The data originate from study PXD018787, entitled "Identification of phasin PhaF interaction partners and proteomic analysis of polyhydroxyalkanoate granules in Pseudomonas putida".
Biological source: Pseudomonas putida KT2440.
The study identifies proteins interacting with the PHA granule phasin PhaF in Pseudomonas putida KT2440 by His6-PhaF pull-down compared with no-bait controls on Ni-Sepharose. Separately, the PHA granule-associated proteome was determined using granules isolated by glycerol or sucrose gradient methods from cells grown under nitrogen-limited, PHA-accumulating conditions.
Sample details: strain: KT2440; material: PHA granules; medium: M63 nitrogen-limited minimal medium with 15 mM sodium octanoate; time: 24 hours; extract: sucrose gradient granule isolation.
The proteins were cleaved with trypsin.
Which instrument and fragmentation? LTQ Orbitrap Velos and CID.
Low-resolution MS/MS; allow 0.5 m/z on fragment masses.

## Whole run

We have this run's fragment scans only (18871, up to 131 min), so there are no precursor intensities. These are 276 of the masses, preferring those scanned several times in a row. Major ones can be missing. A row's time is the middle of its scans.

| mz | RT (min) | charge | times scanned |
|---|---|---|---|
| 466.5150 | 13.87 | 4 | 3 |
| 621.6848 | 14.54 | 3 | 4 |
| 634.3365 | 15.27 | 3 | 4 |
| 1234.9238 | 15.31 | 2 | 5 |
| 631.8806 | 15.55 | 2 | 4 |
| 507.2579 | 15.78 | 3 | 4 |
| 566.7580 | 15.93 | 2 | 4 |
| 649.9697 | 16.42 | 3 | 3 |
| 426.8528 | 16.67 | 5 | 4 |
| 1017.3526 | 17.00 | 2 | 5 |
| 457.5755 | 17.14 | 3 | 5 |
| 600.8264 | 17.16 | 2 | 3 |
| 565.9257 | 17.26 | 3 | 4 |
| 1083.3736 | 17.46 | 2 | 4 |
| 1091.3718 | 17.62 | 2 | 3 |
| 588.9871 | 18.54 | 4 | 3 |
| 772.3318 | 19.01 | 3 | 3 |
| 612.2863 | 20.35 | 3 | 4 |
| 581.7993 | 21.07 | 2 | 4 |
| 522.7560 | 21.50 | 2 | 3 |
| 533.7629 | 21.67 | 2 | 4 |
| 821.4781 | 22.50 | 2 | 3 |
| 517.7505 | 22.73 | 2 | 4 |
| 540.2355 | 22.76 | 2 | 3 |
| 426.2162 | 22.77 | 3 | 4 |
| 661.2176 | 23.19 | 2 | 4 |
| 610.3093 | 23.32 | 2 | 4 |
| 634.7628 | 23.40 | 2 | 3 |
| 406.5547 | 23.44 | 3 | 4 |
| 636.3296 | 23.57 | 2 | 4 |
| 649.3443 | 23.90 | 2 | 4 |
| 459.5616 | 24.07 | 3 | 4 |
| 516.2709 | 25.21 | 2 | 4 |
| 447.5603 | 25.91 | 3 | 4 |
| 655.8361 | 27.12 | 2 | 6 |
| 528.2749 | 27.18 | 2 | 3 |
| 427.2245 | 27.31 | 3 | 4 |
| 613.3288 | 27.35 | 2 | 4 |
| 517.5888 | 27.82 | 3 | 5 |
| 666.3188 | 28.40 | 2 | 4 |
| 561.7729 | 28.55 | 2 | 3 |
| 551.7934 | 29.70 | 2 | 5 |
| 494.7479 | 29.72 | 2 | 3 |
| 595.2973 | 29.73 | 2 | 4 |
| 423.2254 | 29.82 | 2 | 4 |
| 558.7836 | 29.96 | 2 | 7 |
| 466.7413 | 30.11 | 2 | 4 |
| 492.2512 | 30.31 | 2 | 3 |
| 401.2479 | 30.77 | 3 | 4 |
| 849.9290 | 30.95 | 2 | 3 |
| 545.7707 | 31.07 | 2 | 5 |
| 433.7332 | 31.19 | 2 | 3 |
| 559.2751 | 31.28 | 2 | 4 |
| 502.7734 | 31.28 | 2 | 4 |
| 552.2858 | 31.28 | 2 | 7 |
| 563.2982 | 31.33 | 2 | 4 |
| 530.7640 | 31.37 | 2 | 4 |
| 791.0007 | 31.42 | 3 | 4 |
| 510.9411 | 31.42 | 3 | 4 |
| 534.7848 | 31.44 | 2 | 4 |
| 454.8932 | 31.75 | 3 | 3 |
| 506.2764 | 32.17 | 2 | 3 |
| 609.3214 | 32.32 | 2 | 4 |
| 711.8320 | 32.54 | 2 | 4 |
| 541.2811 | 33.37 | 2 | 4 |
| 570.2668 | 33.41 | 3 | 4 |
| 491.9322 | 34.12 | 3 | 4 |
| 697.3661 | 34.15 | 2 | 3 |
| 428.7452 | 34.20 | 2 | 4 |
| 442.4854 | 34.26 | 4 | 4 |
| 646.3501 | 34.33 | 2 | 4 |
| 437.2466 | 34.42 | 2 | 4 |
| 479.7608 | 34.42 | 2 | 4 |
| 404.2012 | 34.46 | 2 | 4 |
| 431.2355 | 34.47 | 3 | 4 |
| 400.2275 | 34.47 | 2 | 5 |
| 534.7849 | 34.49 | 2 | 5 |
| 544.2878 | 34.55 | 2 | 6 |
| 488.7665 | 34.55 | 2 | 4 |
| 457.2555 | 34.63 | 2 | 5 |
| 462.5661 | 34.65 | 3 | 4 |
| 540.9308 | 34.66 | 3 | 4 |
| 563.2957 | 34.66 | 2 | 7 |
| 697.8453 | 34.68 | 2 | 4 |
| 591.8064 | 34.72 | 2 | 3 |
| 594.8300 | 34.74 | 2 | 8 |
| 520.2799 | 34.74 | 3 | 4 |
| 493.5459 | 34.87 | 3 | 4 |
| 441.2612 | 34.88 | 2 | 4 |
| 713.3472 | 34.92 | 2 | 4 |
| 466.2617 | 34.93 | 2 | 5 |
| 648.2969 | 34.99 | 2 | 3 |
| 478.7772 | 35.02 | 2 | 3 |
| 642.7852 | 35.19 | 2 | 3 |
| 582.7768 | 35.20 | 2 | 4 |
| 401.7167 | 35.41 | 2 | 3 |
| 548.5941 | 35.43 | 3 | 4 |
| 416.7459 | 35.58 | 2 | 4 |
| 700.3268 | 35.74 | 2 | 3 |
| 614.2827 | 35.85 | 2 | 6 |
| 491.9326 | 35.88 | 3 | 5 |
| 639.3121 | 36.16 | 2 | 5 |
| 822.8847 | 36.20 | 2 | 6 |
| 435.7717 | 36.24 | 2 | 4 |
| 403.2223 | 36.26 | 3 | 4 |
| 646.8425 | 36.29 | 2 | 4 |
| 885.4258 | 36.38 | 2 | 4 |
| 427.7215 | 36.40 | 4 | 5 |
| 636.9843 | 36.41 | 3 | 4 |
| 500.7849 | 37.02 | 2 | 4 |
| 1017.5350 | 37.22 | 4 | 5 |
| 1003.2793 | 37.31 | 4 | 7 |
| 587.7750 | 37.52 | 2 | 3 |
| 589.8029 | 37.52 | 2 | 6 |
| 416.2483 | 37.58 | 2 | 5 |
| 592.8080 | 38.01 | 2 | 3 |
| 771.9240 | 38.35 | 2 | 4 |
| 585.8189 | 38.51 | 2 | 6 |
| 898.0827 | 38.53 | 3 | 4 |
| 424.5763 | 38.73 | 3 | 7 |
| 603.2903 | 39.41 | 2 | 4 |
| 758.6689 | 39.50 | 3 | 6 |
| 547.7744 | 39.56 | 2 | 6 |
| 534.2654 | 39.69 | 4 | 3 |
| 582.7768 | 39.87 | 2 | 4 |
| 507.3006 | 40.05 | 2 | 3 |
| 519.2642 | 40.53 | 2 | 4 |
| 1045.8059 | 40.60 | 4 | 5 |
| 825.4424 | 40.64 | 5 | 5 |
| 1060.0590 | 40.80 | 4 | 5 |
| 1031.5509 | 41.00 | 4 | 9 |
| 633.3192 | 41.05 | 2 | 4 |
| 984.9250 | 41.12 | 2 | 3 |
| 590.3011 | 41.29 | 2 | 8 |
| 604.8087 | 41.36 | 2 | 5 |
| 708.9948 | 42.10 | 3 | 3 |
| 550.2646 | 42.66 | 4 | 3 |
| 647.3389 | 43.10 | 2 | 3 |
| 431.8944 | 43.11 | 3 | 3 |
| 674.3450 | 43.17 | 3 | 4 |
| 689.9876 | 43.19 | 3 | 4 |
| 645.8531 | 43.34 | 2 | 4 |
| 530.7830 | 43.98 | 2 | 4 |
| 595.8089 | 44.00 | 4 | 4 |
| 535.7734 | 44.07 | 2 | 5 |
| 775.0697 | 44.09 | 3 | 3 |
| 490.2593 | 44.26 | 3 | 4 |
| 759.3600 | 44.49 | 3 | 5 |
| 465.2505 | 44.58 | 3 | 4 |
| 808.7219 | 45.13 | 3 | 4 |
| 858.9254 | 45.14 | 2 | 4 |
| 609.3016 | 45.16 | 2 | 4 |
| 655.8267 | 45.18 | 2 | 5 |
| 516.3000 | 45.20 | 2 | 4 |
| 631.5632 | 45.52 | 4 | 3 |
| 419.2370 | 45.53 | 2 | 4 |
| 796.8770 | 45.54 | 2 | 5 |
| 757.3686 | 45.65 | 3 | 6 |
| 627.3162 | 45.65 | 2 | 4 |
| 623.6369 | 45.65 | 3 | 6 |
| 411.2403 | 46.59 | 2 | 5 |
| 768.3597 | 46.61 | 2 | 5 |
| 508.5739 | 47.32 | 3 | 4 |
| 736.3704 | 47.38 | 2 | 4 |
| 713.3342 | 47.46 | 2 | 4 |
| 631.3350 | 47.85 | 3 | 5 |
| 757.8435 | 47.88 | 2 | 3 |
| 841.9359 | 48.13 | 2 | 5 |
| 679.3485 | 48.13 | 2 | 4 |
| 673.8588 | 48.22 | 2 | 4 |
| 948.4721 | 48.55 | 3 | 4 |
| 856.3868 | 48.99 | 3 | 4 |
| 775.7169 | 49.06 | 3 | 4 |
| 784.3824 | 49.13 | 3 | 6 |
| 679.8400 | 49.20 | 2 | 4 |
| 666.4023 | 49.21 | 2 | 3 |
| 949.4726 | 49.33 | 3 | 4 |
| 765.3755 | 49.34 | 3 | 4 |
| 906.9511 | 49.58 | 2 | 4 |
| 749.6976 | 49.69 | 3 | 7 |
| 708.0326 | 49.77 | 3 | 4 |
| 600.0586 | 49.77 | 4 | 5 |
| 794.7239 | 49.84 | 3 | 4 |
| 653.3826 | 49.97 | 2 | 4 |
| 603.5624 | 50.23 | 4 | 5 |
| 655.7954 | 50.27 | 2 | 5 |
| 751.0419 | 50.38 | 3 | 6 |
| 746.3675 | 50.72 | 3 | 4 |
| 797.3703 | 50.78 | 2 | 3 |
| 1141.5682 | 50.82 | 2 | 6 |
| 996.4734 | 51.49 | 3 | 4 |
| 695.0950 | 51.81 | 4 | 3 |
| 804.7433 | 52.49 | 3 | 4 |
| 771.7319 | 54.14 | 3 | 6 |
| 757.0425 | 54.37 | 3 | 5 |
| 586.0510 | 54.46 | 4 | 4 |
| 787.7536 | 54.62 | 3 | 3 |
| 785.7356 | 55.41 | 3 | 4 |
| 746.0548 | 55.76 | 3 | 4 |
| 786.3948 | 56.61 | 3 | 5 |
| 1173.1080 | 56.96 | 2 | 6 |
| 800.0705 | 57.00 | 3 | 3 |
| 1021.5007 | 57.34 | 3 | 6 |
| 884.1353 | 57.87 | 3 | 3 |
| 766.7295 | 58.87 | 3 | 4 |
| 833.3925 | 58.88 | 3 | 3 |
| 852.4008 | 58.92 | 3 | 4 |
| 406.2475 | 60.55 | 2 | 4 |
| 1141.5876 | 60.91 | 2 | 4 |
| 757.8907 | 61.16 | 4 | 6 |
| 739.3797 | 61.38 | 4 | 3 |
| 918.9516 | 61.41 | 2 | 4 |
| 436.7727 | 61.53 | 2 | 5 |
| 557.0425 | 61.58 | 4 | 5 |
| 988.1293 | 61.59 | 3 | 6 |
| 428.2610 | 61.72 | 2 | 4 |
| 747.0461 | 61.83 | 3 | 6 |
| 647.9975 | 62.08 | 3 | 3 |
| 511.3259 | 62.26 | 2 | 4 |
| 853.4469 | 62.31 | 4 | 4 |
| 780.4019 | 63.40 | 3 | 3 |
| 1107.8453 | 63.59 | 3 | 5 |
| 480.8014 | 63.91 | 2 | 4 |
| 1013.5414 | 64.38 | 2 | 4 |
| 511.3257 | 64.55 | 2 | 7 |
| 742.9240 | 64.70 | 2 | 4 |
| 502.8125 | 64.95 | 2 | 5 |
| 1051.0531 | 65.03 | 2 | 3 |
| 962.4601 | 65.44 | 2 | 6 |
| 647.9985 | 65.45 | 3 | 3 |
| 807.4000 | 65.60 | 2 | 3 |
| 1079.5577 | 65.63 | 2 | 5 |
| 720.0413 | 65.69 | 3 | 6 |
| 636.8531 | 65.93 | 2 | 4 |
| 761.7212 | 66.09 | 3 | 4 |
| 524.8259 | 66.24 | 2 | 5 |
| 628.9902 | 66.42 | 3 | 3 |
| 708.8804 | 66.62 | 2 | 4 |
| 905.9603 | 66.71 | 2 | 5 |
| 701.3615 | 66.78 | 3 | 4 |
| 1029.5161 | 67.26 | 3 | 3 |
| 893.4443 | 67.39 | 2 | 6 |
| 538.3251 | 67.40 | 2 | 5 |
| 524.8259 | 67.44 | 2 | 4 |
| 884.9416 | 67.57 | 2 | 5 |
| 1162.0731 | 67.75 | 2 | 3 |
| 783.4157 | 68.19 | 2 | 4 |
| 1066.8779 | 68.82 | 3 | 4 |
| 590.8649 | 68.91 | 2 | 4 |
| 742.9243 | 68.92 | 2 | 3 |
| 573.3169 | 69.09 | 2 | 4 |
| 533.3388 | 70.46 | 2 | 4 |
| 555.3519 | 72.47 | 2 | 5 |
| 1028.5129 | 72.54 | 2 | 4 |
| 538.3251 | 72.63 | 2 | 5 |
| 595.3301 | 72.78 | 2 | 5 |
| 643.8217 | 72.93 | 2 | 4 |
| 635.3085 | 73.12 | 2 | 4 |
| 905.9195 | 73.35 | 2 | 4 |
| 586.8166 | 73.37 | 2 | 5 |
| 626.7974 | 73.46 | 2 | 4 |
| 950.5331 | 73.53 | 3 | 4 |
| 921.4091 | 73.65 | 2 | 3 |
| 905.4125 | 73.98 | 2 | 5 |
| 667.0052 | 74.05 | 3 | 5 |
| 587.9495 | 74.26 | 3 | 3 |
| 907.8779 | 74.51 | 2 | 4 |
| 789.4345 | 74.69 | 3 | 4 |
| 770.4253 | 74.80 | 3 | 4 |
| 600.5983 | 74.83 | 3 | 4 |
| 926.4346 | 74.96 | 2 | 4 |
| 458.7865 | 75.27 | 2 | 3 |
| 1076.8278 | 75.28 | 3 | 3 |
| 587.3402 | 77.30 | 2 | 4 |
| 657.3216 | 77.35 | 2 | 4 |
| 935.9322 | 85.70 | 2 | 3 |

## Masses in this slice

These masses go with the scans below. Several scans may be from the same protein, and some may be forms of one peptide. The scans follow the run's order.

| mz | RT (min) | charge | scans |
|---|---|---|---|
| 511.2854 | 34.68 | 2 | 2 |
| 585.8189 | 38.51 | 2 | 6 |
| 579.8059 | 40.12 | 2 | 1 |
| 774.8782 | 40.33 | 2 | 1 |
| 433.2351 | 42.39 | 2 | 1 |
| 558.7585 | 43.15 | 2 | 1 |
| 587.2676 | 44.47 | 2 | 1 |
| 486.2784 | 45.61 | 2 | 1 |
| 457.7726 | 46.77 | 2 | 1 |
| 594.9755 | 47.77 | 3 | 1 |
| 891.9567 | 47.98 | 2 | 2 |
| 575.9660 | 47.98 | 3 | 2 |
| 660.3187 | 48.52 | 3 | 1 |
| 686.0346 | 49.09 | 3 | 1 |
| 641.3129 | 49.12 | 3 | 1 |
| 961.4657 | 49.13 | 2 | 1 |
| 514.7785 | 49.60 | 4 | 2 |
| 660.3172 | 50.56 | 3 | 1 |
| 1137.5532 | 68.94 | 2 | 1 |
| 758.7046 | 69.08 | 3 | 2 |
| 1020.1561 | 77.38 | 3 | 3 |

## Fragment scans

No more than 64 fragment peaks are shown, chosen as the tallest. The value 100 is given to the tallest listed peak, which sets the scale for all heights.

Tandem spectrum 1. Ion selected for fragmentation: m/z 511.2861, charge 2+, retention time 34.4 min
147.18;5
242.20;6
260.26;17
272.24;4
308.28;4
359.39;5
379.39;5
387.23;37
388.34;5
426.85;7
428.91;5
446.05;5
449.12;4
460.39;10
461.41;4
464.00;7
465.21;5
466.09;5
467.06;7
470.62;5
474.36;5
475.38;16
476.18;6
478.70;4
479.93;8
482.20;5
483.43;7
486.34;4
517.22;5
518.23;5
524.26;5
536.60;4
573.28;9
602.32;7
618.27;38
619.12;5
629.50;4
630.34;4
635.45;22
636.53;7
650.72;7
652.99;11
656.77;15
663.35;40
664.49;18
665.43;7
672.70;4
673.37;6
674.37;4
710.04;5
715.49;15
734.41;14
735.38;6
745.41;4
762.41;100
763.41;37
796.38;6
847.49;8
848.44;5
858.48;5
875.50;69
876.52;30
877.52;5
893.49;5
Peaks accounted for: 147.18 is y1 | 260.26 is y2 | 359.39 is y3 | 635.45 is y5 | 272.24 is b2 | 387.23 is b3 | 663.35 is b5 | 762.41 is b6 | 875.50 is b7 | 242.20 is y2-H2O | 482.20 is b4-H2O | 745.41 is b6-NH3 | 858.48 is b7-NH3 | 734.41 is a6 | 388.34 is b3 iso1 | 636.53 is y5 iso1 | 664.49 is b5 iso1 | 763.41 is b6 iso1 | 876.52 is b7 iso1
Peptide call: RDDIYVLK
Estimated probability: 0.99
Source protein: Electron transfer flavoprotein-ubiquinone oxidoreductase (PP_4203, Q88F95)

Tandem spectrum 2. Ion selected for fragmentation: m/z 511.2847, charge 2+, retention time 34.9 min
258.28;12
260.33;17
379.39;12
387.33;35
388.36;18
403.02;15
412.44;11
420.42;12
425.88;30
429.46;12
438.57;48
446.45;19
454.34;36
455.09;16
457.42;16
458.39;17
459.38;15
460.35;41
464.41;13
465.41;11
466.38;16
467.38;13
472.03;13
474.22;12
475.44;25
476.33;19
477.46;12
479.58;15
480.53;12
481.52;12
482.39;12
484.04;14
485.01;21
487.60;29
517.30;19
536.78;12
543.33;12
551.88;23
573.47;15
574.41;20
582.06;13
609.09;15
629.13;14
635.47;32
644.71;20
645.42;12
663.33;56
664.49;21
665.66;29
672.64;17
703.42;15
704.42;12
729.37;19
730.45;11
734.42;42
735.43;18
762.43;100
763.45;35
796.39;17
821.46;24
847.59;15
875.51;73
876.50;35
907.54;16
The same precursor as scan 1 and at about the same time. Shared peaks include scan 1's b3, b5, b6, b7, y2 and y5.
Peaks accounted for: 260.33 is y2 | 635.47 is y5 | 387.33 is b3 | 663.33 is b5 | 762.43 is b6 | 875.51 is b7 | 438.57 is b7++ | 664.49 is b5 iso1 | 763.45 is b6 iso1 | 876.50 is b7 iso1
Peptide call: RDDIYVLK
Estimated probability: 0.85
Competing matches: something else (0.15)
Source protein: Electron transfer flavoprotein-ubiquinone oxidoreductase (PP_4203, Q88F95)

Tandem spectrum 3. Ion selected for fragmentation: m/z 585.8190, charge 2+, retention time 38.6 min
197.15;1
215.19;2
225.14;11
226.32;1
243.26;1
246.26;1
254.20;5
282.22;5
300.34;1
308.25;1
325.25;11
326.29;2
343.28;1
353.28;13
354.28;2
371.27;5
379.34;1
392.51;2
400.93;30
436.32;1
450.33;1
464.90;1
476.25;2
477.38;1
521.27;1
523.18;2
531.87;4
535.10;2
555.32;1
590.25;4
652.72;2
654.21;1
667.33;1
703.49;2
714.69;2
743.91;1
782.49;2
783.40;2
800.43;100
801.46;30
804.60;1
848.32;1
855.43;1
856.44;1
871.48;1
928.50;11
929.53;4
Peaks accounted for: 476.25 is y4 | 590.25 is y5 | 703.49 is y6 | 800.43 is y7 | 400.93 is y7++ | 928.50 is y9 | 371.27 is b4 | 225.14 is b2-H2O | 282.22 is b3-H2O | 353.28 is b4-H2O | 215.19 is a2 | 354.28 is b4-H2O iso1 | 477.38 is y4 iso1 | 801.46 is y7 iso1 | 929.53 is y9 iso1
Peptide call: ELGAPLNTEVK
Estimated probability: 0.99
Source protein: Electron transfer flavoprotein-ubiquinone oxidoreductase (PP_4203, Q88F95)

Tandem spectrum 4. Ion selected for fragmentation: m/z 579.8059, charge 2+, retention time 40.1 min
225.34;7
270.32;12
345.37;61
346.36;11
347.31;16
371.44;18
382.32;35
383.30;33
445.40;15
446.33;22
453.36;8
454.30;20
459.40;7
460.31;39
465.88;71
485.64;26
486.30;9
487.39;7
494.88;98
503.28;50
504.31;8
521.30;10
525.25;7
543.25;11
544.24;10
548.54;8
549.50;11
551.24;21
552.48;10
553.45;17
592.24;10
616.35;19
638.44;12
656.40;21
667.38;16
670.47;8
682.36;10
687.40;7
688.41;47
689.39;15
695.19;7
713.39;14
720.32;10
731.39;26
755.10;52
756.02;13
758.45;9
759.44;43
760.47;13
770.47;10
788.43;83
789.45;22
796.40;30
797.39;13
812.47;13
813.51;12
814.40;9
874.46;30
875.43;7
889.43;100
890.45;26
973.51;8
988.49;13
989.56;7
Peaks accounted for: 347.31 is y2 | 446.33 is y3 | 503.28 is y4 | 616.35 is y5 | 731.39 is y6 | 788.43 is y7 | 889.43 is y8 | 445.40 is y8++ | 988.49 is y9 | 494.88 is y9++ | 270.32 is b3 | 543.25 is b6 | 656.40 is b7 | 713.39 is b8 | 812.47 is b9 | 486.30 is y4-NH3 | 525.25 is b6-H2O | 638.44 is b7-H2O | 504.31 is y4 iso1 | 789.45 is y7 iso1 | 890.45 is y8 iso1 | 989.56 is y9 iso1
Peptide call: GIVTGDLGVD[Carbamidomethyl]R
Estimated probability: 0.75
Competing matches: something else (0.25)
Source protein: Electron transfer flavoprotein-ubiquinone oxidoreductase (PP_4203, Q88F95), if the peptide is right

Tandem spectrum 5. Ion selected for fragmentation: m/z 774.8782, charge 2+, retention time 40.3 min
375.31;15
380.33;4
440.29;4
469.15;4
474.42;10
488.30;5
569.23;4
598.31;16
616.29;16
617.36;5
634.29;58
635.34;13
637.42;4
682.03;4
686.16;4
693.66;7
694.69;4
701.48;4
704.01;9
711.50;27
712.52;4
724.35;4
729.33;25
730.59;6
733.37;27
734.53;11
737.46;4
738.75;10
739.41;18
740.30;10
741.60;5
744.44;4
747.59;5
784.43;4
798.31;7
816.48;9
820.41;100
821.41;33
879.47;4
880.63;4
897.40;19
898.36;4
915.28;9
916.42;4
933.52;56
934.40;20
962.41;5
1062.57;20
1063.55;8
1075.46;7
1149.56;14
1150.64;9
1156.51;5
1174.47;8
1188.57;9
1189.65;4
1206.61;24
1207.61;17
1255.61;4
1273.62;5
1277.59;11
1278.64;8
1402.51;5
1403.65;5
Peaks accounted for: 375.31 is y3 | 474.42 is y4 | 634.29 is y5 | 733.37 is y6 | 820.41 is y7 | 933.52 is y8 | 1062.57 is y9 | 1149.56 is y10 | 1206.61 is y11 | 1277.59 is y12 | 704.01 is y13++ | 739.41 is y14++ | 616.29 is b7 | 729.33 is b8 | 816.48 is b9 | 915.28 is b10 | 1075.46 is b11 | 1174.47 is b12 | 1273.62 is b13 | 1402.51 is b14 | 1188.57 is y11-H2O | 469.15 is b6-H2O | 598.31 is b7-H2O | 798.31 is b9-H2O | 897.40 is b10-H2O | 1156.51 is b12-H2O | 1255.61 is b13-H2O | 635.34 is y5 iso1 | 734.53 is y6 iso1 | 821.41 is y7 iso1 | 898.36 is b10-H2O iso1 | 934.40 is y8 iso1 | 1063.55 is y9 iso1 | 1150.64 is y10 iso1 | 1207.61 is y11 iso1 | 1278.64 is y12 iso1
Peptide call: AAEAGSEISVC[Carbamidomethyl]VVEK
Estimated probability: 0.99
Source protein: Electron transfer flavoprotein-ubiquinone oxidoreductase (PP_4203, Q88F95)

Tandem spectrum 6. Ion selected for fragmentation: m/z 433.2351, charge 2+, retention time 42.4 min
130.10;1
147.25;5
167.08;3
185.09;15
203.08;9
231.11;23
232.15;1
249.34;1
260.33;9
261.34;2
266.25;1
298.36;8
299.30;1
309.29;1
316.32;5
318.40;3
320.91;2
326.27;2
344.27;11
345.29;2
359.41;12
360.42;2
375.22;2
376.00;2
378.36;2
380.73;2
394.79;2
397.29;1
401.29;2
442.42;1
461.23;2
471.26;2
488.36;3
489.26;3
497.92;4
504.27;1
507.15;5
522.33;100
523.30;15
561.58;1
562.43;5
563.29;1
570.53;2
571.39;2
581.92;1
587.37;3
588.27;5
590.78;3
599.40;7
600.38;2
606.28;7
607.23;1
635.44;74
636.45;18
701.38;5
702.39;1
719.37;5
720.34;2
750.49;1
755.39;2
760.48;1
Relative to scan 2, this peptide measures about 156.10 Da lighter. Shared peaks include that scan's y2 and y5. Moved by the same mass: scan 2's b3 to 231.11 (b2 here), b5 to 507.15 (b4 here), b6 to 606.28 (b5 here), b7 to 719.37 (b6 here).
Peaks accounted for: 147.25 is y1 | 260.33 is y2 | 359.41 is y3 | 522.33 is y4 | 635.44 is y5 | 318.40 is y5++ | 231.11 is b2 | 344.27 is b3 | 507.15 is b4 | 606.28 is b5 | 719.37 is b6 | 326.27 is b3-H2O | 588.27 is b5-H2O | 701.38 is b6-H2O | 203.08 is a2 | 316.32 is a3 | 360.42 is y3 iso1 | 523.30 is y4 iso1 | 607.23 is b5 iso1 | 636.45 is y5 iso1 | 702.39 is b6-H2O iso1 | 720.34 is b6 iso1
Peptide call: DDIYVLK
Estimated probability: 0.99
Source protein: Electron transfer flavoprotein-ubiquinone oxidoreductase (PP_4203, Q88F95)

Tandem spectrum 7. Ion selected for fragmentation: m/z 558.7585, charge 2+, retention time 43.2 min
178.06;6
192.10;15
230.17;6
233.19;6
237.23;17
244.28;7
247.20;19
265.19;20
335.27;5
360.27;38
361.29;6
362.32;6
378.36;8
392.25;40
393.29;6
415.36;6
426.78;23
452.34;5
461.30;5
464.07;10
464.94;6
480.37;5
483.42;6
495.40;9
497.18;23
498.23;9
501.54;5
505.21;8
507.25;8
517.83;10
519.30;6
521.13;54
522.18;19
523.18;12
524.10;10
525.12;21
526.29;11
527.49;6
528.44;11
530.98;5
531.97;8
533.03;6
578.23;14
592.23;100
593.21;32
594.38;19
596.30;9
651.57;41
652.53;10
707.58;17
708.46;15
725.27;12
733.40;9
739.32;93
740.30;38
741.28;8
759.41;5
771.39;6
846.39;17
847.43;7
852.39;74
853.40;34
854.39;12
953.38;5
Peaks accounted for: 335.27 is y2 | 392.25 is y3 | 521.13 is y4 | 592.23 is y5 | 739.32 is y6 | 852.39 is y7 | 426.78 is y7++ | 953.38 is y8 | 265.19 is b2 | 378.36 is b3 | 525.12 is b4 | 596.30 is b5 | 725.27 is b6 | 247.20 is b2-H2O | 360.27 is b3-H2O | 507.25 is b4-H2O | 578.23 is b5-H2O | 237.23 is a2 | 361.29 is b3-H2O iso1 | 393.29 is y3 iso1 | 522.18 is y4 iso1 | 593.21 is y5 iso1 | 740.30 is y6 iso1 | 853.40 is y7 iso1
Peptide call: YTLFAEGC[Carbamidomethyl]R
Estimated probability: 0.99
Source protein: Electron transfer flavoprotein-ubiquinone oxidoreductase (PP_4203, Q88F95)

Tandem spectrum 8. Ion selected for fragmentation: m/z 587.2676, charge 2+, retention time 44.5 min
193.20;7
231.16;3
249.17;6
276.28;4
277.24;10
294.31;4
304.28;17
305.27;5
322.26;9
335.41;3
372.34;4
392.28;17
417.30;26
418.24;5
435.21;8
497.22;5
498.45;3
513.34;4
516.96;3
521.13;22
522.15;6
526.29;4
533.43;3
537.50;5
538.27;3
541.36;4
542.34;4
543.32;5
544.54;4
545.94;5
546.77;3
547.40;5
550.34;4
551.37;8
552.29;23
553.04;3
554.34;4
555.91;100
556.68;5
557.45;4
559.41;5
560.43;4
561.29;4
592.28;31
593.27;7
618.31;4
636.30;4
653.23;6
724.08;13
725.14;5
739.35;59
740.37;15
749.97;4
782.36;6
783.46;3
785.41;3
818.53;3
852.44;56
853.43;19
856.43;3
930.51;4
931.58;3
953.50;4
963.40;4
Compared with scan 7, the neutral mass is about 57.02 Da heavier. Shared peaks include that scan's y3, y4, y5, y6, y7 and y8. Shifted by that mass: that scan's b2 to 322.26, b3 to 435.21, b6 to 782.36.
Peaks accounted for: 392.28 is y3 | 521.13 is y4 | 592.28 is y5 | 739.35 is y6 | 852.44 is y7 | 953.50 is y8 | 322.26 is b2 | 435.21 is b3 | 782.36 is b6 | 304.28 is b2-H2O | 417.30 is b3-H2O | 193.20 is a1 | 554.34 is a4 | 418.24 is b3-H2O iso1 | 522.15 is y4 iso1 | 593.27 is y5 iso1 | 740.37 is y6 iso1 | 783.46 is b6 iso1 | 853.43 is y7 iso1
Peptide call: [Carbamidomethyl]-YTLFAEGC[Carbamidomethyl]R
Estimated probability: 0.80
Competing matches: something else (0.20)
Source protein: Electron transfer flavoprotein-ubiquinone oxidoreductase (PP_4203, Q88F95), if the peptide is right

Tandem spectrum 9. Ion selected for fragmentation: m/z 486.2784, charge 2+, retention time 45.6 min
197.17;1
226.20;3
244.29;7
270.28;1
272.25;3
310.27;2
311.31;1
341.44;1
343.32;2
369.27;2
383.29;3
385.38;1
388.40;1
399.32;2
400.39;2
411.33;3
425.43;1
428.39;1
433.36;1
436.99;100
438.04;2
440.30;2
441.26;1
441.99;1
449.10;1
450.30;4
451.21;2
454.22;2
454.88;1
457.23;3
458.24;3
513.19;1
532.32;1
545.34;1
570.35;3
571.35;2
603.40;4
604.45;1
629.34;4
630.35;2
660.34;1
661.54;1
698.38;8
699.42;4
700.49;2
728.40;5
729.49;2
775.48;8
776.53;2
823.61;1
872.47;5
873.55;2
Peaks accounted for: 244.29 is y2 | 603.40 is y5 | 775.48 is y6 | 872.47 is y7 | 436.99 is y7++ | 629.34 is b5 | 728.40 is b6 | 226.20 is y2-H2O | 454.22 is a4 | 604.45 is y5 iso1 | 630.35 is b5 iso1 | 729.49 is b6 iso1 | 776.53 is y6 iso1 | 873.55 is y7 iso1
Peptide call: VPD[Carbamidomethyl]LFVPK
Estimated probability: 0.75
Competing matches: something else (0.25)
Source protein: Electron transfer flavoprotein-ubiquinone oxidoreductase (PP_4203, Q88F95), if the peptide is right

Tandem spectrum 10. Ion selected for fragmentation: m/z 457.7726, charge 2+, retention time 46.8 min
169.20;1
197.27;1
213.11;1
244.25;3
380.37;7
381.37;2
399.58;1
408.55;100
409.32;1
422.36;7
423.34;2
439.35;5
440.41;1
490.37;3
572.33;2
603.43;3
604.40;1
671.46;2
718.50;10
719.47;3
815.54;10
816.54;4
Peaks accounted for: 244.25 is y2 | 490.37 is y4 | 603.43 is y5 | 718.50 is y6 | 815.54 is y7 | 408.55 is y7++ | 197.27 is b2 | 572.33 is b5 | 671.46 is b6 | 169.20 is a2 | 604.40 is y5 iso1 | 719.47 is y6 iso1 | 816.54 is y7 iso1
Peptide call: VPDLFVPK
Estimated probability: 0.90
Source protein: Electron transfer flavoprotein-ubiquinone oxidoreductase (PP_4203, Q88F95)

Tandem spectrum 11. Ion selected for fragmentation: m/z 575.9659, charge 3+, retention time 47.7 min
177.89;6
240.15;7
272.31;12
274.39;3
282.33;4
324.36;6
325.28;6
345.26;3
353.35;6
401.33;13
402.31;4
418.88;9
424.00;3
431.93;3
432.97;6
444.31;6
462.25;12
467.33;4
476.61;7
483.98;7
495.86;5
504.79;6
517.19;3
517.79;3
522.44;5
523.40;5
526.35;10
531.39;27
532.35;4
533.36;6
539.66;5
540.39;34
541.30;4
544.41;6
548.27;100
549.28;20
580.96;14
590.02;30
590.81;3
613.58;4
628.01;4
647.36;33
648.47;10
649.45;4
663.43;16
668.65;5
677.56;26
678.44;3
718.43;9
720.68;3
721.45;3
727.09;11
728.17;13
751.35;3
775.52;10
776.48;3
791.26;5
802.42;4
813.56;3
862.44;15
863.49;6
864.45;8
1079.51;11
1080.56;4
Peaks accounted for: 272.31 is y2 | 401.33 is y3 | 548.27 is y4 | 647.36 is y5 | 718.43 is y6 | 775.52 is y7 | 862.44 is y8 | 431.93 is y8++ | 613.58 is y11++ | 677.56 is y13++ | 727.09 is y14++ | 751.35 is b8 | 864.45 is b9 | 504.79 is b11++ | 1079.51 is b12 | 540.39 is b12++ | 590.02 is b13++ | 663.43 is b14++ | 728.17 is b15++ | 531.39 is b12-H2O++ | 580.96 is b13-H2O++ | 402.31 is y3 iso1 | 549.28 is y4 iso1 | 648.47 is y5 iso1 | 863.49 is y8 iso1 | 1080.56 is b12 iso1
Peptide call: GSEVGAHILSGAVFEPR
Estimated probability: 0.99
Source protein: Electron transfer flavoprotein-ubiquinone oxidoreductase (PP_4203, Q88F95)

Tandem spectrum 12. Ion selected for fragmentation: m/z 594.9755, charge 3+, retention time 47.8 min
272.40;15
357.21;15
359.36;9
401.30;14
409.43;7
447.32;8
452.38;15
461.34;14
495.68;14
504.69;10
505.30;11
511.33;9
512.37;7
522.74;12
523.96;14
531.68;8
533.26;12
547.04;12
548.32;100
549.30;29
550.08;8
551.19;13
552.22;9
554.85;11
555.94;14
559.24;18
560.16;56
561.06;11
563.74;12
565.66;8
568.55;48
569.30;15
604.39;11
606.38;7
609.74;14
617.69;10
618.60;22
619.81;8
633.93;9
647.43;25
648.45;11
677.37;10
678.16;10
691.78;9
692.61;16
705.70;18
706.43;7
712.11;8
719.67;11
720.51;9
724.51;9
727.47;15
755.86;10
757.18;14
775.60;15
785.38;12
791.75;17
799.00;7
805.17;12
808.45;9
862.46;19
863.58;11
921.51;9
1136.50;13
Against scan 11, this peptide measures about 57.03 Da heavier. Shared peaks include scan 11's y3, y4, y5, y7 and y8. Moved by the same mass, divided by the ion's charge: that scan's b8 to 808.45, b9 to 921.51, b11++ to 533.26, b12++ to 568.55, b13++ to 618.60.
Peaks accounted for: 401.30 is y3 | 548.32 is y4 | 647.43 is y5 | 775.60 is y7 | 862.46 is y8 | 808.45 is b8 | 921.51 is b9 | 461.34 is b9++ | 533.26 is b11++ | 568.55 is b12++ | 618.60 is b13++ | 805.17 is b16++ | 560.16 is b12-H2O++ | 452.38 is b9-H2O++ or y12+++ | 677.37 is b7-H2O or y12++ | 549.30 is y4 iso1 | 648.45 is y5 iso1
Peptide call: GSEVGAH[Carbamidomethyl]ILSGAVFEPR
Estimated probability: 0.55
Competing matches: [Carbamidomethyl]-GSEVGAHILSGAVFEPR (0.05); GSE[Carbamidomethyl]VGAHILSGAVFEPR (0.05); something else (0.35)
Source protein: Electron transfer flavoprotein-ubiquinone oxidoreductase (PP_4203, Q88F95), if the peptide is right

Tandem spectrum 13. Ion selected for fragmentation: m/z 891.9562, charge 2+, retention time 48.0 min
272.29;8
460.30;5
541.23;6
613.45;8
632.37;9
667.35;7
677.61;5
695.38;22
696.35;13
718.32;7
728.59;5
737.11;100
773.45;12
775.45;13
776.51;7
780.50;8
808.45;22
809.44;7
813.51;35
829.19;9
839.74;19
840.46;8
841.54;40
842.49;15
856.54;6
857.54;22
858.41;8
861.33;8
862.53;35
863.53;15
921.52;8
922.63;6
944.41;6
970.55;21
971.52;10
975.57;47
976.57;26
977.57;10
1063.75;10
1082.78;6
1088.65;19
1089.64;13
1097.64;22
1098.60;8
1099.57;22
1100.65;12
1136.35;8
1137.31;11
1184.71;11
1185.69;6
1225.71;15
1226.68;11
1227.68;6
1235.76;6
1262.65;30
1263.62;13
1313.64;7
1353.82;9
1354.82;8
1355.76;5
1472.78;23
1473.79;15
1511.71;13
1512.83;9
Relative to scan 11, the neutral mass is about 57.02 Da heavier. The peaks in common include that scan's y2, y6, y7, y8, y11++ and y13++. Moved by the same mass: that scan's b8 to 808.45, b9 to 921.52.
Peaks accounted for: 272.29 is y2 | 718.32 is y6 | 775.45 is y7 | 862.53 is y8 | 975.57 is y9 | 1088.65 is y10 | 1225.71 is y11 | 613.45 is y11++ | 1353.82 is y13 | 677.61 is y13++ | 695.38 is b7 | 808.45 is b8 | 921.52 is b9 | 1235.76 is b13 | 1511.71 is b15 | 541.23 is b6-NH3 | 667.35 is a7 | 780.50 is a8 | 696.35 is b7 iso1 | 776.51 is y7 iso1 | 809.44 is b8 iso1 | 922.63 is b9 iso1 | 976.57 is y9 iso1 | 1089.64 is y10 iso1 | 1226.68 is y11 iso1 | 1512.83 is b15 iso1
Peptide call: GSE[Carbamidomethyl]VGAHILSGAVFEPR
Estimated probability: 0.60
Competing matches: [Carbamidomethyl]-GSEVGAHILSGAVFEPR (0.10); something else (0.30)
Source protein: Electron transfer flavoprotein-ubiquinone oxidoreductase (PP_4203, Q88F95), if the peptide is right

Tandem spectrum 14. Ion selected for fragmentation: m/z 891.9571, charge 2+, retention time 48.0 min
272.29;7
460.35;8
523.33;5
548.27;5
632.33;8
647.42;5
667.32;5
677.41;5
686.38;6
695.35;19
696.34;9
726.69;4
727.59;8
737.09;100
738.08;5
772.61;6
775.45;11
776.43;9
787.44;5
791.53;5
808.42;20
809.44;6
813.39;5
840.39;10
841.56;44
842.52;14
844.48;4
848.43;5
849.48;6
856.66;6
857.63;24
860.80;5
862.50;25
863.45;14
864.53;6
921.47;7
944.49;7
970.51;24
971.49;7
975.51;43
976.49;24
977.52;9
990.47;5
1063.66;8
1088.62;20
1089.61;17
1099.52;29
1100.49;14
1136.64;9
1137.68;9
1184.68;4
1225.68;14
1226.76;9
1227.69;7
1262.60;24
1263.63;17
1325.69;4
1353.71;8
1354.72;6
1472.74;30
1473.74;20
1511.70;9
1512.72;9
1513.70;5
Peaks accounted for: 272.29 is y2 | 548.27 is y4 | 647.42 is y5 | 775.45 is y7 | 862.50 is y8 | 975.51 is y9 | 1088.62 is y10 | 1225.68 is y11 | 1353.71 is y13 | 695.35 is b7 | 808.42 is b8 | 921.47 is b9 | 1136.64 is b12 | 1511.70 is b15 | 844.48 is y8-H2O | 990.47 is b10-H2O | 667.32 is a7 | 696.34 is b7 iso1 | 809.44 is b8 iso1 | 863.45 is y8 iso1 | 976.49 is y9 iso1 | 1089.61 is y10 iso1 | 1226.76 is y11 iso1 | 1512.72 is b15 iso1
Peptide call: GSE[Carbamidomethyl]VGAHILSGAVFEPR
Estimated probability: 0.45
Competing matches: [Carbamidomethyl]-GSEVGAHILSGAVFEPR (0.20); something else (0.35)
Source protein: Electron transfer flavoprotein-ubiquinone oxidoreductase (PP_4203, Q88F95), if the peptide is right

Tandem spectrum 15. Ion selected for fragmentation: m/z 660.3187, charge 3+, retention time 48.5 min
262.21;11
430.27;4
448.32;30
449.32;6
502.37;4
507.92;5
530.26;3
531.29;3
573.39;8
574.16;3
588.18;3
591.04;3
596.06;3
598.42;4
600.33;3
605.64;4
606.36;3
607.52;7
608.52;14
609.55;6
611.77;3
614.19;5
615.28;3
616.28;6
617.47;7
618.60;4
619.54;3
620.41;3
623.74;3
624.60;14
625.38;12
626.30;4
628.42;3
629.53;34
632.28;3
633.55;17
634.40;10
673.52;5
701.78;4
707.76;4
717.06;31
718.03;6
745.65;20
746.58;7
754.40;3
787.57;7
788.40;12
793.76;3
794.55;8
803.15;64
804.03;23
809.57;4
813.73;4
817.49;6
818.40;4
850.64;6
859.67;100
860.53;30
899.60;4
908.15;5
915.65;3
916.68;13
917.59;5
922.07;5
Peaks accounted for: nothing assigned
Peptide call: no confident match

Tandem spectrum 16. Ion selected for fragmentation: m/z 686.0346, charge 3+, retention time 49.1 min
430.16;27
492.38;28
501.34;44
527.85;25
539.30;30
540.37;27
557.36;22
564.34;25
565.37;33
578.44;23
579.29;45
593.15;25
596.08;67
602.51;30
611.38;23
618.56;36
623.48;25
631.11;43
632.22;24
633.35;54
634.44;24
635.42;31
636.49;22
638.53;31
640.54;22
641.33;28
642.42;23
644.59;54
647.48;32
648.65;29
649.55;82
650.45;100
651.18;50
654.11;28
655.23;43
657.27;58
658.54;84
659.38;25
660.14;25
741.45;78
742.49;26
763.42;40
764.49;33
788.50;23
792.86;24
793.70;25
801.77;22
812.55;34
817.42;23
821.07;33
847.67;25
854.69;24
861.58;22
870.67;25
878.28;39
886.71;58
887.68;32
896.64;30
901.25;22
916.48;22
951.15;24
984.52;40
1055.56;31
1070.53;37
Peaks accounted for: 741.45 is y7 | 984.52 is y9 | 1055.56 is y10 | 579.29 is y11++ | 647.48 is y12++ | 501.34 is b9++ | 658.54 is b12++ | 821.07 is b15++ | 870.67 is b16++ | 861.58 is b16-H2O++ | 565.37 is b11++ or b5 | 763.42 is b7 or b14++ | 742.49 is y7 iso1
Peptide call: HEQGLVVHTAGWPLDVVAK
Estimated probability: 0.99
Source protein: Electron transfer flavoprotein-ubiquinone oxidoreductase (PP_4203, Q88F95)

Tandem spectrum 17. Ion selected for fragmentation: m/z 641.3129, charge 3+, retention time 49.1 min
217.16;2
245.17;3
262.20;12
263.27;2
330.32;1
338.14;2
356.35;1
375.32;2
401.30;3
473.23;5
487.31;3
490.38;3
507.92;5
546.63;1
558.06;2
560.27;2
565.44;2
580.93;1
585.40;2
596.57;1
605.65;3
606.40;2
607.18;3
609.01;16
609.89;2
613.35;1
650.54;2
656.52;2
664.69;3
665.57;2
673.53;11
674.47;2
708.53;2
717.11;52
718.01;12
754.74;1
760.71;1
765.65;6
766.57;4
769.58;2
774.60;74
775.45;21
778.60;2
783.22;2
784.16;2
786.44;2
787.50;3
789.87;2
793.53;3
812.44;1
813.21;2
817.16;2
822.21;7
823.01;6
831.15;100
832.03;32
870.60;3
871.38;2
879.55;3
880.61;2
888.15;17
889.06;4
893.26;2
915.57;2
Peaks accounted for: 487.31 is y5 | 787.50 is y7 | 915.57 is y8 | 507.92 is y9++ | 565.44 is y10++ | 609.01 is y11++ | 673.53 is y12++ | 717.11 is y13++ | 774.60 is y14++ | 831.15 is y15++ | 888.15 is y16++ | 262.20 is b2 | 375.32 is b3 | 490.38 is b4 | 793.53 is b7 | 245.17 is b2-NH3
Peptide call: FNLDSESDVQHYGIGLK
Estimated probability: 0.99
Source protein: Electron transfer flavoprotein-ubiquinone oxidoreductase (PP_4203, Q88F95)

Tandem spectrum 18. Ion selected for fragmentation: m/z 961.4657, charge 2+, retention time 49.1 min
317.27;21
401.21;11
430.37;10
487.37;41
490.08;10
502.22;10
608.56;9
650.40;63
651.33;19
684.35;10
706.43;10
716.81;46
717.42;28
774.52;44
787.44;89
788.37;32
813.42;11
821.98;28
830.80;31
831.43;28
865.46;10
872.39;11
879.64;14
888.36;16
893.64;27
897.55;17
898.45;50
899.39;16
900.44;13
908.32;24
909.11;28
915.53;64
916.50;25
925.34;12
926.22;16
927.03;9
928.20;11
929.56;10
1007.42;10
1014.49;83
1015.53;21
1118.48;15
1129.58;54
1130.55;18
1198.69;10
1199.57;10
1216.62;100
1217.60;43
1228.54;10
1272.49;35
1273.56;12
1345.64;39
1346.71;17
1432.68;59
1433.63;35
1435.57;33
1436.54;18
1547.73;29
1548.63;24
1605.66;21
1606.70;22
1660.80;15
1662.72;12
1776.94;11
Same neutral mass as scan 17, in a different charge state and at about the same time. The peaks in common include that scan's b4, y5, y7, y8, y13++, y14++ and y15++.
Peaks accounted for: 317.27 is y3 | 430.37 is y4 | 487.37 is y5 | 650.40 is y6 | 787.44 is y7 | 915.53 is y8 | 1014.49 is y9 | 1129.58 is y10 | 1216.62 is y11 | 1345.64 is y12 | 1432.68 is y13 | 716.81 is y13++ | 1547.73 is y14 | 774.52 is y14++ | 1660.80 is y15 | 830.80 is y15++ | 490.08 is b4 | 706.43 is b6 | 908.32 is b8 | 1007.42 is b9 | 1272.49 is b11 | 1435.57 is b12 | 1605.66 is b14 | 1662.72 is b15 | 898.45 is y8-NH3 | 1198.69 is y11-H2O | 1199.57 is y11-NH3 | 821.98 is y15-H2O++ | 1118.48 is b10-NH3 | 888.36 is b16++ or y16++ | 651.33 is y6 iso1 | 788.37 is y7 iso1 | 899.39 is y8-NH3 iso1 | 916.50 is y8 iso1 | 1015.53 is y9 iso1 | 1130.55 is y10 iso1 | 1217.60 is y11 iso1 | 1273.56 is b11 iso1 | 1346.71 is y12 iso1 | 1433.63 is y13 iso1 | 1436.54 is b12 iso1 | 1548.63 is y14 iso1 | 1606.70 is b14 iso1
Peptide call: FNLDSESDVQHYGIGLK
Estimated probability: 0.99
Source protein: Electron transfer flavoprotein-ubiquinone oxidoreductase (PP_4203, Q88F95)

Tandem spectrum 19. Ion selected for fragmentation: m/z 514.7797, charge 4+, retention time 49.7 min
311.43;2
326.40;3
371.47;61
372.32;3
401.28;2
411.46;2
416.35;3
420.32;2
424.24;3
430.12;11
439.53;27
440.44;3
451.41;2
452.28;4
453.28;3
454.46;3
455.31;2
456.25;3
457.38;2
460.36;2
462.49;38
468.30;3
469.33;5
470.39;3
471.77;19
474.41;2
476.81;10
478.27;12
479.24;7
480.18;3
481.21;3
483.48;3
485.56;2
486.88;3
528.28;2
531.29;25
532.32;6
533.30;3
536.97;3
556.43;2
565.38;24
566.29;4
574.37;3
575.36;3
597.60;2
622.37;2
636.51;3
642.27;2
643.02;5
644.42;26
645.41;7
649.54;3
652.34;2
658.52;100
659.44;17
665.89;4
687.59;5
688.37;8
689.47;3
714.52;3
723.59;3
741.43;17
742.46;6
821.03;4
Peaks accounted for: 416.35 is y4 | 531.29 is y5 | 644.42 is y6 | 741.43 is y7 | 371.47 is y7++ | 452.28 is b4 | 658.52 is b12++ | 439.53 is b12+++ | 471.77 is b13+++ | 565.38 is b5 or b11++ | 532.32 is y5 iso1 | 645.41 is y6 iso1 | 742.46 is y7 iso1
Peptide call: HEQGLVVHTAGWPLDVVAK
Estimated probability: 0.98
Source protein: Electron transfer flavoprotein-ubiquinone oxidoreductase (PP_4203, Q88F95)

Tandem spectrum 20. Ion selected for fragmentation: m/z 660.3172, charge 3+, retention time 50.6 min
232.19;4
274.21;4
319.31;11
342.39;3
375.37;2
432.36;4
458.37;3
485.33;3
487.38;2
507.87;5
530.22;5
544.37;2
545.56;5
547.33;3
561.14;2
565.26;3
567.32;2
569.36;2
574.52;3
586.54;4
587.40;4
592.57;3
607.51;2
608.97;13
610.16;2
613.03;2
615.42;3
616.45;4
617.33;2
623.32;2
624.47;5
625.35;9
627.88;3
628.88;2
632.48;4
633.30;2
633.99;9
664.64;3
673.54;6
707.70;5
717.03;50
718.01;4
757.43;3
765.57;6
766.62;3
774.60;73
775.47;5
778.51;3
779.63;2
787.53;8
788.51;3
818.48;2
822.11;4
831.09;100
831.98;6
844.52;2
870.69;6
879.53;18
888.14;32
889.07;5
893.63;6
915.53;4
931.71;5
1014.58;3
Compared with scan 17, the neutral mass is about 57.01 Da heavier. Recurring here: that scan's y8, y9++, y11++, y12++, y13++, y14++, y15++ and y16++. Shifted by that mass: scan 17's b2 to 319.31, b3 to 432.36, b4 to 547.33.
Peaks accounted for: 487.38 is y5 | 787.53 is y7 | 915.53 is y8 | 458.37 is y8++ | 1014.58 is y9 | 507.87 is y9++ | 608.97 is y11++ | 673.54 is y12++ | 717.03 is y13++ | 774.60 is y14++ | 831.09 is y15++ | 888.14 is y16++ | 319.31 is b2 | 432.36 is b3 | 547.33 is b4 | 788.51 is y7 iso1
Peptide call: [Carbamidomethyl]-FNLDSESDVQHYGIGLK
Estimated probability: 0.85
Competing matches: something else (0.15)
Source protein: Electron transfer flavoprotein-ubiquinone oxidoreductase (PP_4203, Q88F95)

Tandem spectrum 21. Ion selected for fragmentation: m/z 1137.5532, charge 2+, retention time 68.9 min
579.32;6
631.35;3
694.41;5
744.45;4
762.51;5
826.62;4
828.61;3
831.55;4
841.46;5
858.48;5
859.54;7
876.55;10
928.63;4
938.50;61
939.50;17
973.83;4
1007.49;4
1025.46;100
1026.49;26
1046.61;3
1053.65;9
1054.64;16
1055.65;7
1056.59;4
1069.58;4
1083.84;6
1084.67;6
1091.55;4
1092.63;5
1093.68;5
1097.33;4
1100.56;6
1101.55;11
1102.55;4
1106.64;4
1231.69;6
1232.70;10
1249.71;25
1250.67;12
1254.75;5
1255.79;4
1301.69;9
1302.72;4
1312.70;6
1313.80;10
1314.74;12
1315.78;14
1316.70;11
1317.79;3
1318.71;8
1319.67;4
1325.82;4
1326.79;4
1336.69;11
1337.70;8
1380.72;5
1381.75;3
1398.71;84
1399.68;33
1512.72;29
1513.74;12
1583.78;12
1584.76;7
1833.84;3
Peaks accounted for: 579.32 is y4 | 694.41 is y5 | 841.46 is y6 | 938.50 is y7 | 1025.46 is y8 | 1301.69 is y10 | 1398.71 is y11 | 1512.72 is y12 | 1583.78 is y13 | 1833.84 is y15 | 762.51 is b7 | 876.55 is b8 | 1249.71 is b11 | 1336.69 is b12 | 1007.49 is y8-H2O | 1380.72 is y11-H2O | 744.45 is b7-H2O | 858.48 is b8-H2O | 859.54 is b8-NH3 | 1231.69 is b11-H2O | 1232.70 is b11-NH3 | 1318.71 is b12-H2O | 939.50 is y7 iso1 | 1026.49 is y8 iso1 | 1250.67 is b11 iso1 | 1302.72 is y10 iso1 | 1337.70 is b12 iso1 | 1399.68 is y11 iso1 | 1513.74 is y12 iso1 | 1584.76 is y13 iso1
Peptide call: IVDLSYANPYLSPFDEFQR
Estimated probability: 0.99
Source protein: Electron transfer flavoprotein-ubiquinone oxidoreductase (PP_4203, Q88F95)

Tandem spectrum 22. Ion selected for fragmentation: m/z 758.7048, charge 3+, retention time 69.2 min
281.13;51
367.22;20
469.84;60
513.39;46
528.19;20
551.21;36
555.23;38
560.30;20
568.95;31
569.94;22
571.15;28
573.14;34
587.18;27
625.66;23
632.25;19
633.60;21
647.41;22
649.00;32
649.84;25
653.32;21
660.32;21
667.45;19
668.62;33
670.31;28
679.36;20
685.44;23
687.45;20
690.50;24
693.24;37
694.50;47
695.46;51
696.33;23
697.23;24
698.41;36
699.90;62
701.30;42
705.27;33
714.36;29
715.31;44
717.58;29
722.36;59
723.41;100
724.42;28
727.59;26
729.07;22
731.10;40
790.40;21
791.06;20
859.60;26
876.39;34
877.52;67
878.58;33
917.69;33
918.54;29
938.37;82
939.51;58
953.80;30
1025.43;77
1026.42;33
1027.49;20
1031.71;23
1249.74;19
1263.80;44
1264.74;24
Same neutral mass as scan 21, in a different charge state and at about the same time. Recurring here: that scan's b8, b11, y5, y7 and y8.
Peaks accounted for: 694.50 is y5 | 938.37 is y7 | 469.84 is y7++ | 1025.43 is y8 | 513.39 is y8++ | 699.90 is y11++ | 917.69 is y15++ | 1031.71 is y17++ | 528.19 is b5 | 876.39 is b8 | 568.95 is b10++ | 1249.74 is b11 | 625.66 is b11++ | 668.62 is b12++ | 717.58 is b13++ | 791.06 is b14++ | 939.51 is y7 iso1 | 1026.42 is y8 iso1
Peptide call: IVDLSYANPYLSPFDEFQR
Estimated probability: 0.90
Source protein: Electron transfer flavoprotein-ubiquinone oxidoreductase (PP_4203, Q88F95)

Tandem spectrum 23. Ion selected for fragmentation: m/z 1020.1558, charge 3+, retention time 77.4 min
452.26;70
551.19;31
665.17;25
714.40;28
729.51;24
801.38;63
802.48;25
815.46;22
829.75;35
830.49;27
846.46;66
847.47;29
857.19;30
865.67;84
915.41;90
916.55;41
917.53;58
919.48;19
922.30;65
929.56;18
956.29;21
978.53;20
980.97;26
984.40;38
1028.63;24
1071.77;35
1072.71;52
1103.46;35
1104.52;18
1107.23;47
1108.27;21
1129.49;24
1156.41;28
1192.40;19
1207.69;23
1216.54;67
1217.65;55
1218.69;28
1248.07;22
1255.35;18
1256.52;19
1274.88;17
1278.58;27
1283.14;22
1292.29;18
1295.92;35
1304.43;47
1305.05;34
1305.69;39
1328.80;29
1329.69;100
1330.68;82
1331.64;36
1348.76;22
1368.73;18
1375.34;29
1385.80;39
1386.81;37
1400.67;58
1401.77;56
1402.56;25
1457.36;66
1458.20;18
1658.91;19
Peaks accounted for: 452.26 is y4 | 551.19 is y5 | 714.40 is y6 | 801.38 is y7 | 915.41 is y8 | 1028.63 is y9 | 1385.80 is y13 | 829.75 is y16++ | 922.30 is y18++ | 978.53 is y19++ | 1071.77 is y21++ | 1107.23 is y22++ | 1192.40 is y24++ | 1256.52 is y25++ | 1292.29 is y26++ | 846.46 is b9 | 917.53 is b10 | 1103.46 is b12 | 1216.54 is b13 | 1329.69 is b14 | 1400.67 is b15 | 729.51 is b16++ | 1072.71 is b23++ | 1129.49 is b24++ | 1304.43 is b27++ | 1283.14 is y26-H2O++ | 1375.34 is y28-H2O++ | 865.67 is y17++ or b19++ | 1156.41 is y23++ or y10 | 1248.07 is y25-NH3++ or y25-H2O++ | 802.48 is y7 iso1 | 847.47 is b9 iso1 | 916.55 is y8 iso1 | 1104.52 is b12 iso1 | 1217.65 is b13 iso1 | 1330.68 is b14 iso1 | 1386.81 is y13 iso1 | 1401.77 is b15 iso1
Peptide call: SGM[Oxidation]LAAEAVADALIAGSEGGDQLNSYVSAFK
Estimated probability: 0.99
Source protein: Electron transfer flavoprotein-ubiquinone oxidoreductase (PP_4203, Q88F95)

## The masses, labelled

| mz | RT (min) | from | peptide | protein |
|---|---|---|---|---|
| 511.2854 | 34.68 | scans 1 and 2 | RDDIYVLK | Electron transfer flavoprotein-ubiquinone oxidoreductase (Q88F95) |
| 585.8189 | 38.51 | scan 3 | ELGAPLNTEVK | Electron transfer flavoprotein-ubiquinone oxidoreductase (Q88F95) |
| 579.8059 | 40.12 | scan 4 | GIVTGDLGVD[Carbamidomethyl]R (uncertain) | Electron transfer flavoprotein-ubiquinone oxidoreductase (Q88F95), if the peptide is right |
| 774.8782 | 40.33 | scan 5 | AAEAGSEISVC[Carbamidomethyl]VVEK | Electron transfer flavoprotein-ubiquinone oxidoreductase (Q88F95) |
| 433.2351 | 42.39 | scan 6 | DDIYVLK | Electron transfer flavoprotein-ubiquinone oxidoreductase (Q88F95) |
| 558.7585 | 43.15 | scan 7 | YTLFAEGC[Carbamidomethyl]R | Electron transfer flavoprotein-ubiquinone oxidoreductase (Q88F95) |
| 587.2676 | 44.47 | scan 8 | [Carbamidomethyl]-YTLFAEGC[Carbamidomethyl]R (uncertain) | Electron transfer flavoprotein-ubiquinone oxidoreductase (Q88F95), if the peptide is right |
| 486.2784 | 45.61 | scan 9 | VPD[Carbamidomethyl]LFVPK (uncertain) | Electron transfer flavoprotein-ubiquinone oxidoreductase (Q88F95), if the peptide is right |
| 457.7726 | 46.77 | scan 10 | VPDLFVPK | Electron transfer flavoprotein-ubiquinone oxidoreductase (Q88F95) |
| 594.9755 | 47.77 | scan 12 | GSEVGAH[Carbamidomethyl]ILSGAVFEPR (uncertain) | Electron transfer flavoprotein-ubiquinone oxidoreductase (Q88F95), if the peptide is right |
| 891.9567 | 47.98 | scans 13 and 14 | GSE[Carbamidomethyl]VGAHILSGAVFEPR (uncertain) | Electron transfer flavoprotein-ubiquinone oxidoreductase (Q88F95), if the peptide is right |
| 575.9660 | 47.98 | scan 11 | GSEVGAHILSGAVFEPR | Electron transfer flavoprotein-ubiquinone oxidoreductase (Q88F95) |
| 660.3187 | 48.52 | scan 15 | no label | - |
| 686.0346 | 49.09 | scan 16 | HEQGLVVHTAGWPLDVVAK | Electron transfer flavoprotein-ubiquinone oxidoreductase (Q88F95) |
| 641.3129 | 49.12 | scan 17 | FNLDSESDVQHYGIGLK | Electron transfer flavoprotein-ubiquinone oxidoreductase (Q88F95) |
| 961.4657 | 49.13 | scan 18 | FNLDSESDVQHYGIGLK | Electron transfer flavoprotein-ubiquinone oxidoreductase (Q88F95) |
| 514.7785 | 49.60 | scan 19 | HEQGLVVHTAGWPLDVVAK | Electron transfer flavoprotein-ubiquinone oxidoreductase (Q88F95) |
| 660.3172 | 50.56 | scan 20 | [Carbamidomethyl]-FNLDSESDVQHYGIGLK | Electron transfer flavoprotein-ubiquinone oxidoreductase (Q88F95) |
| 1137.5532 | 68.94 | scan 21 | IVDLSYANPYLSPFDEFQR | Electron transfer flavoprotein-ubiquinone oxidoreductase (Q88F95) |
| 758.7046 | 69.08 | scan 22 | IVDLSYANPYLSPFDEFQR | Electron transfer flavoprotein-ubiquinone oxidoreductase (Q88F95) |
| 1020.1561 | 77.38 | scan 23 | SGM[Oxidation]LAAEAVADALIAGSEGGDQLNSYVSAFK | Electron transfer flavoprotein-ubiquinone oxidoreductase (Q88F95) |

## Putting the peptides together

- Scans 1, 2, 3, 5, 6, 7, 10, 11, 16, 17, 18, 19, 20, 21, 22 and 23: 11 peptides of Electron transfer flavoprotein-ubiquinone oxidoreductase (PP_4203, Q88F95). These scans cover residues 36-67, 78-96, 104-111, 189-197, 208-224, 234-252, 273-291 and 355-385 of its 560 residues. Scans 4, 8, 9, 12, 13 and 14 may belong here too.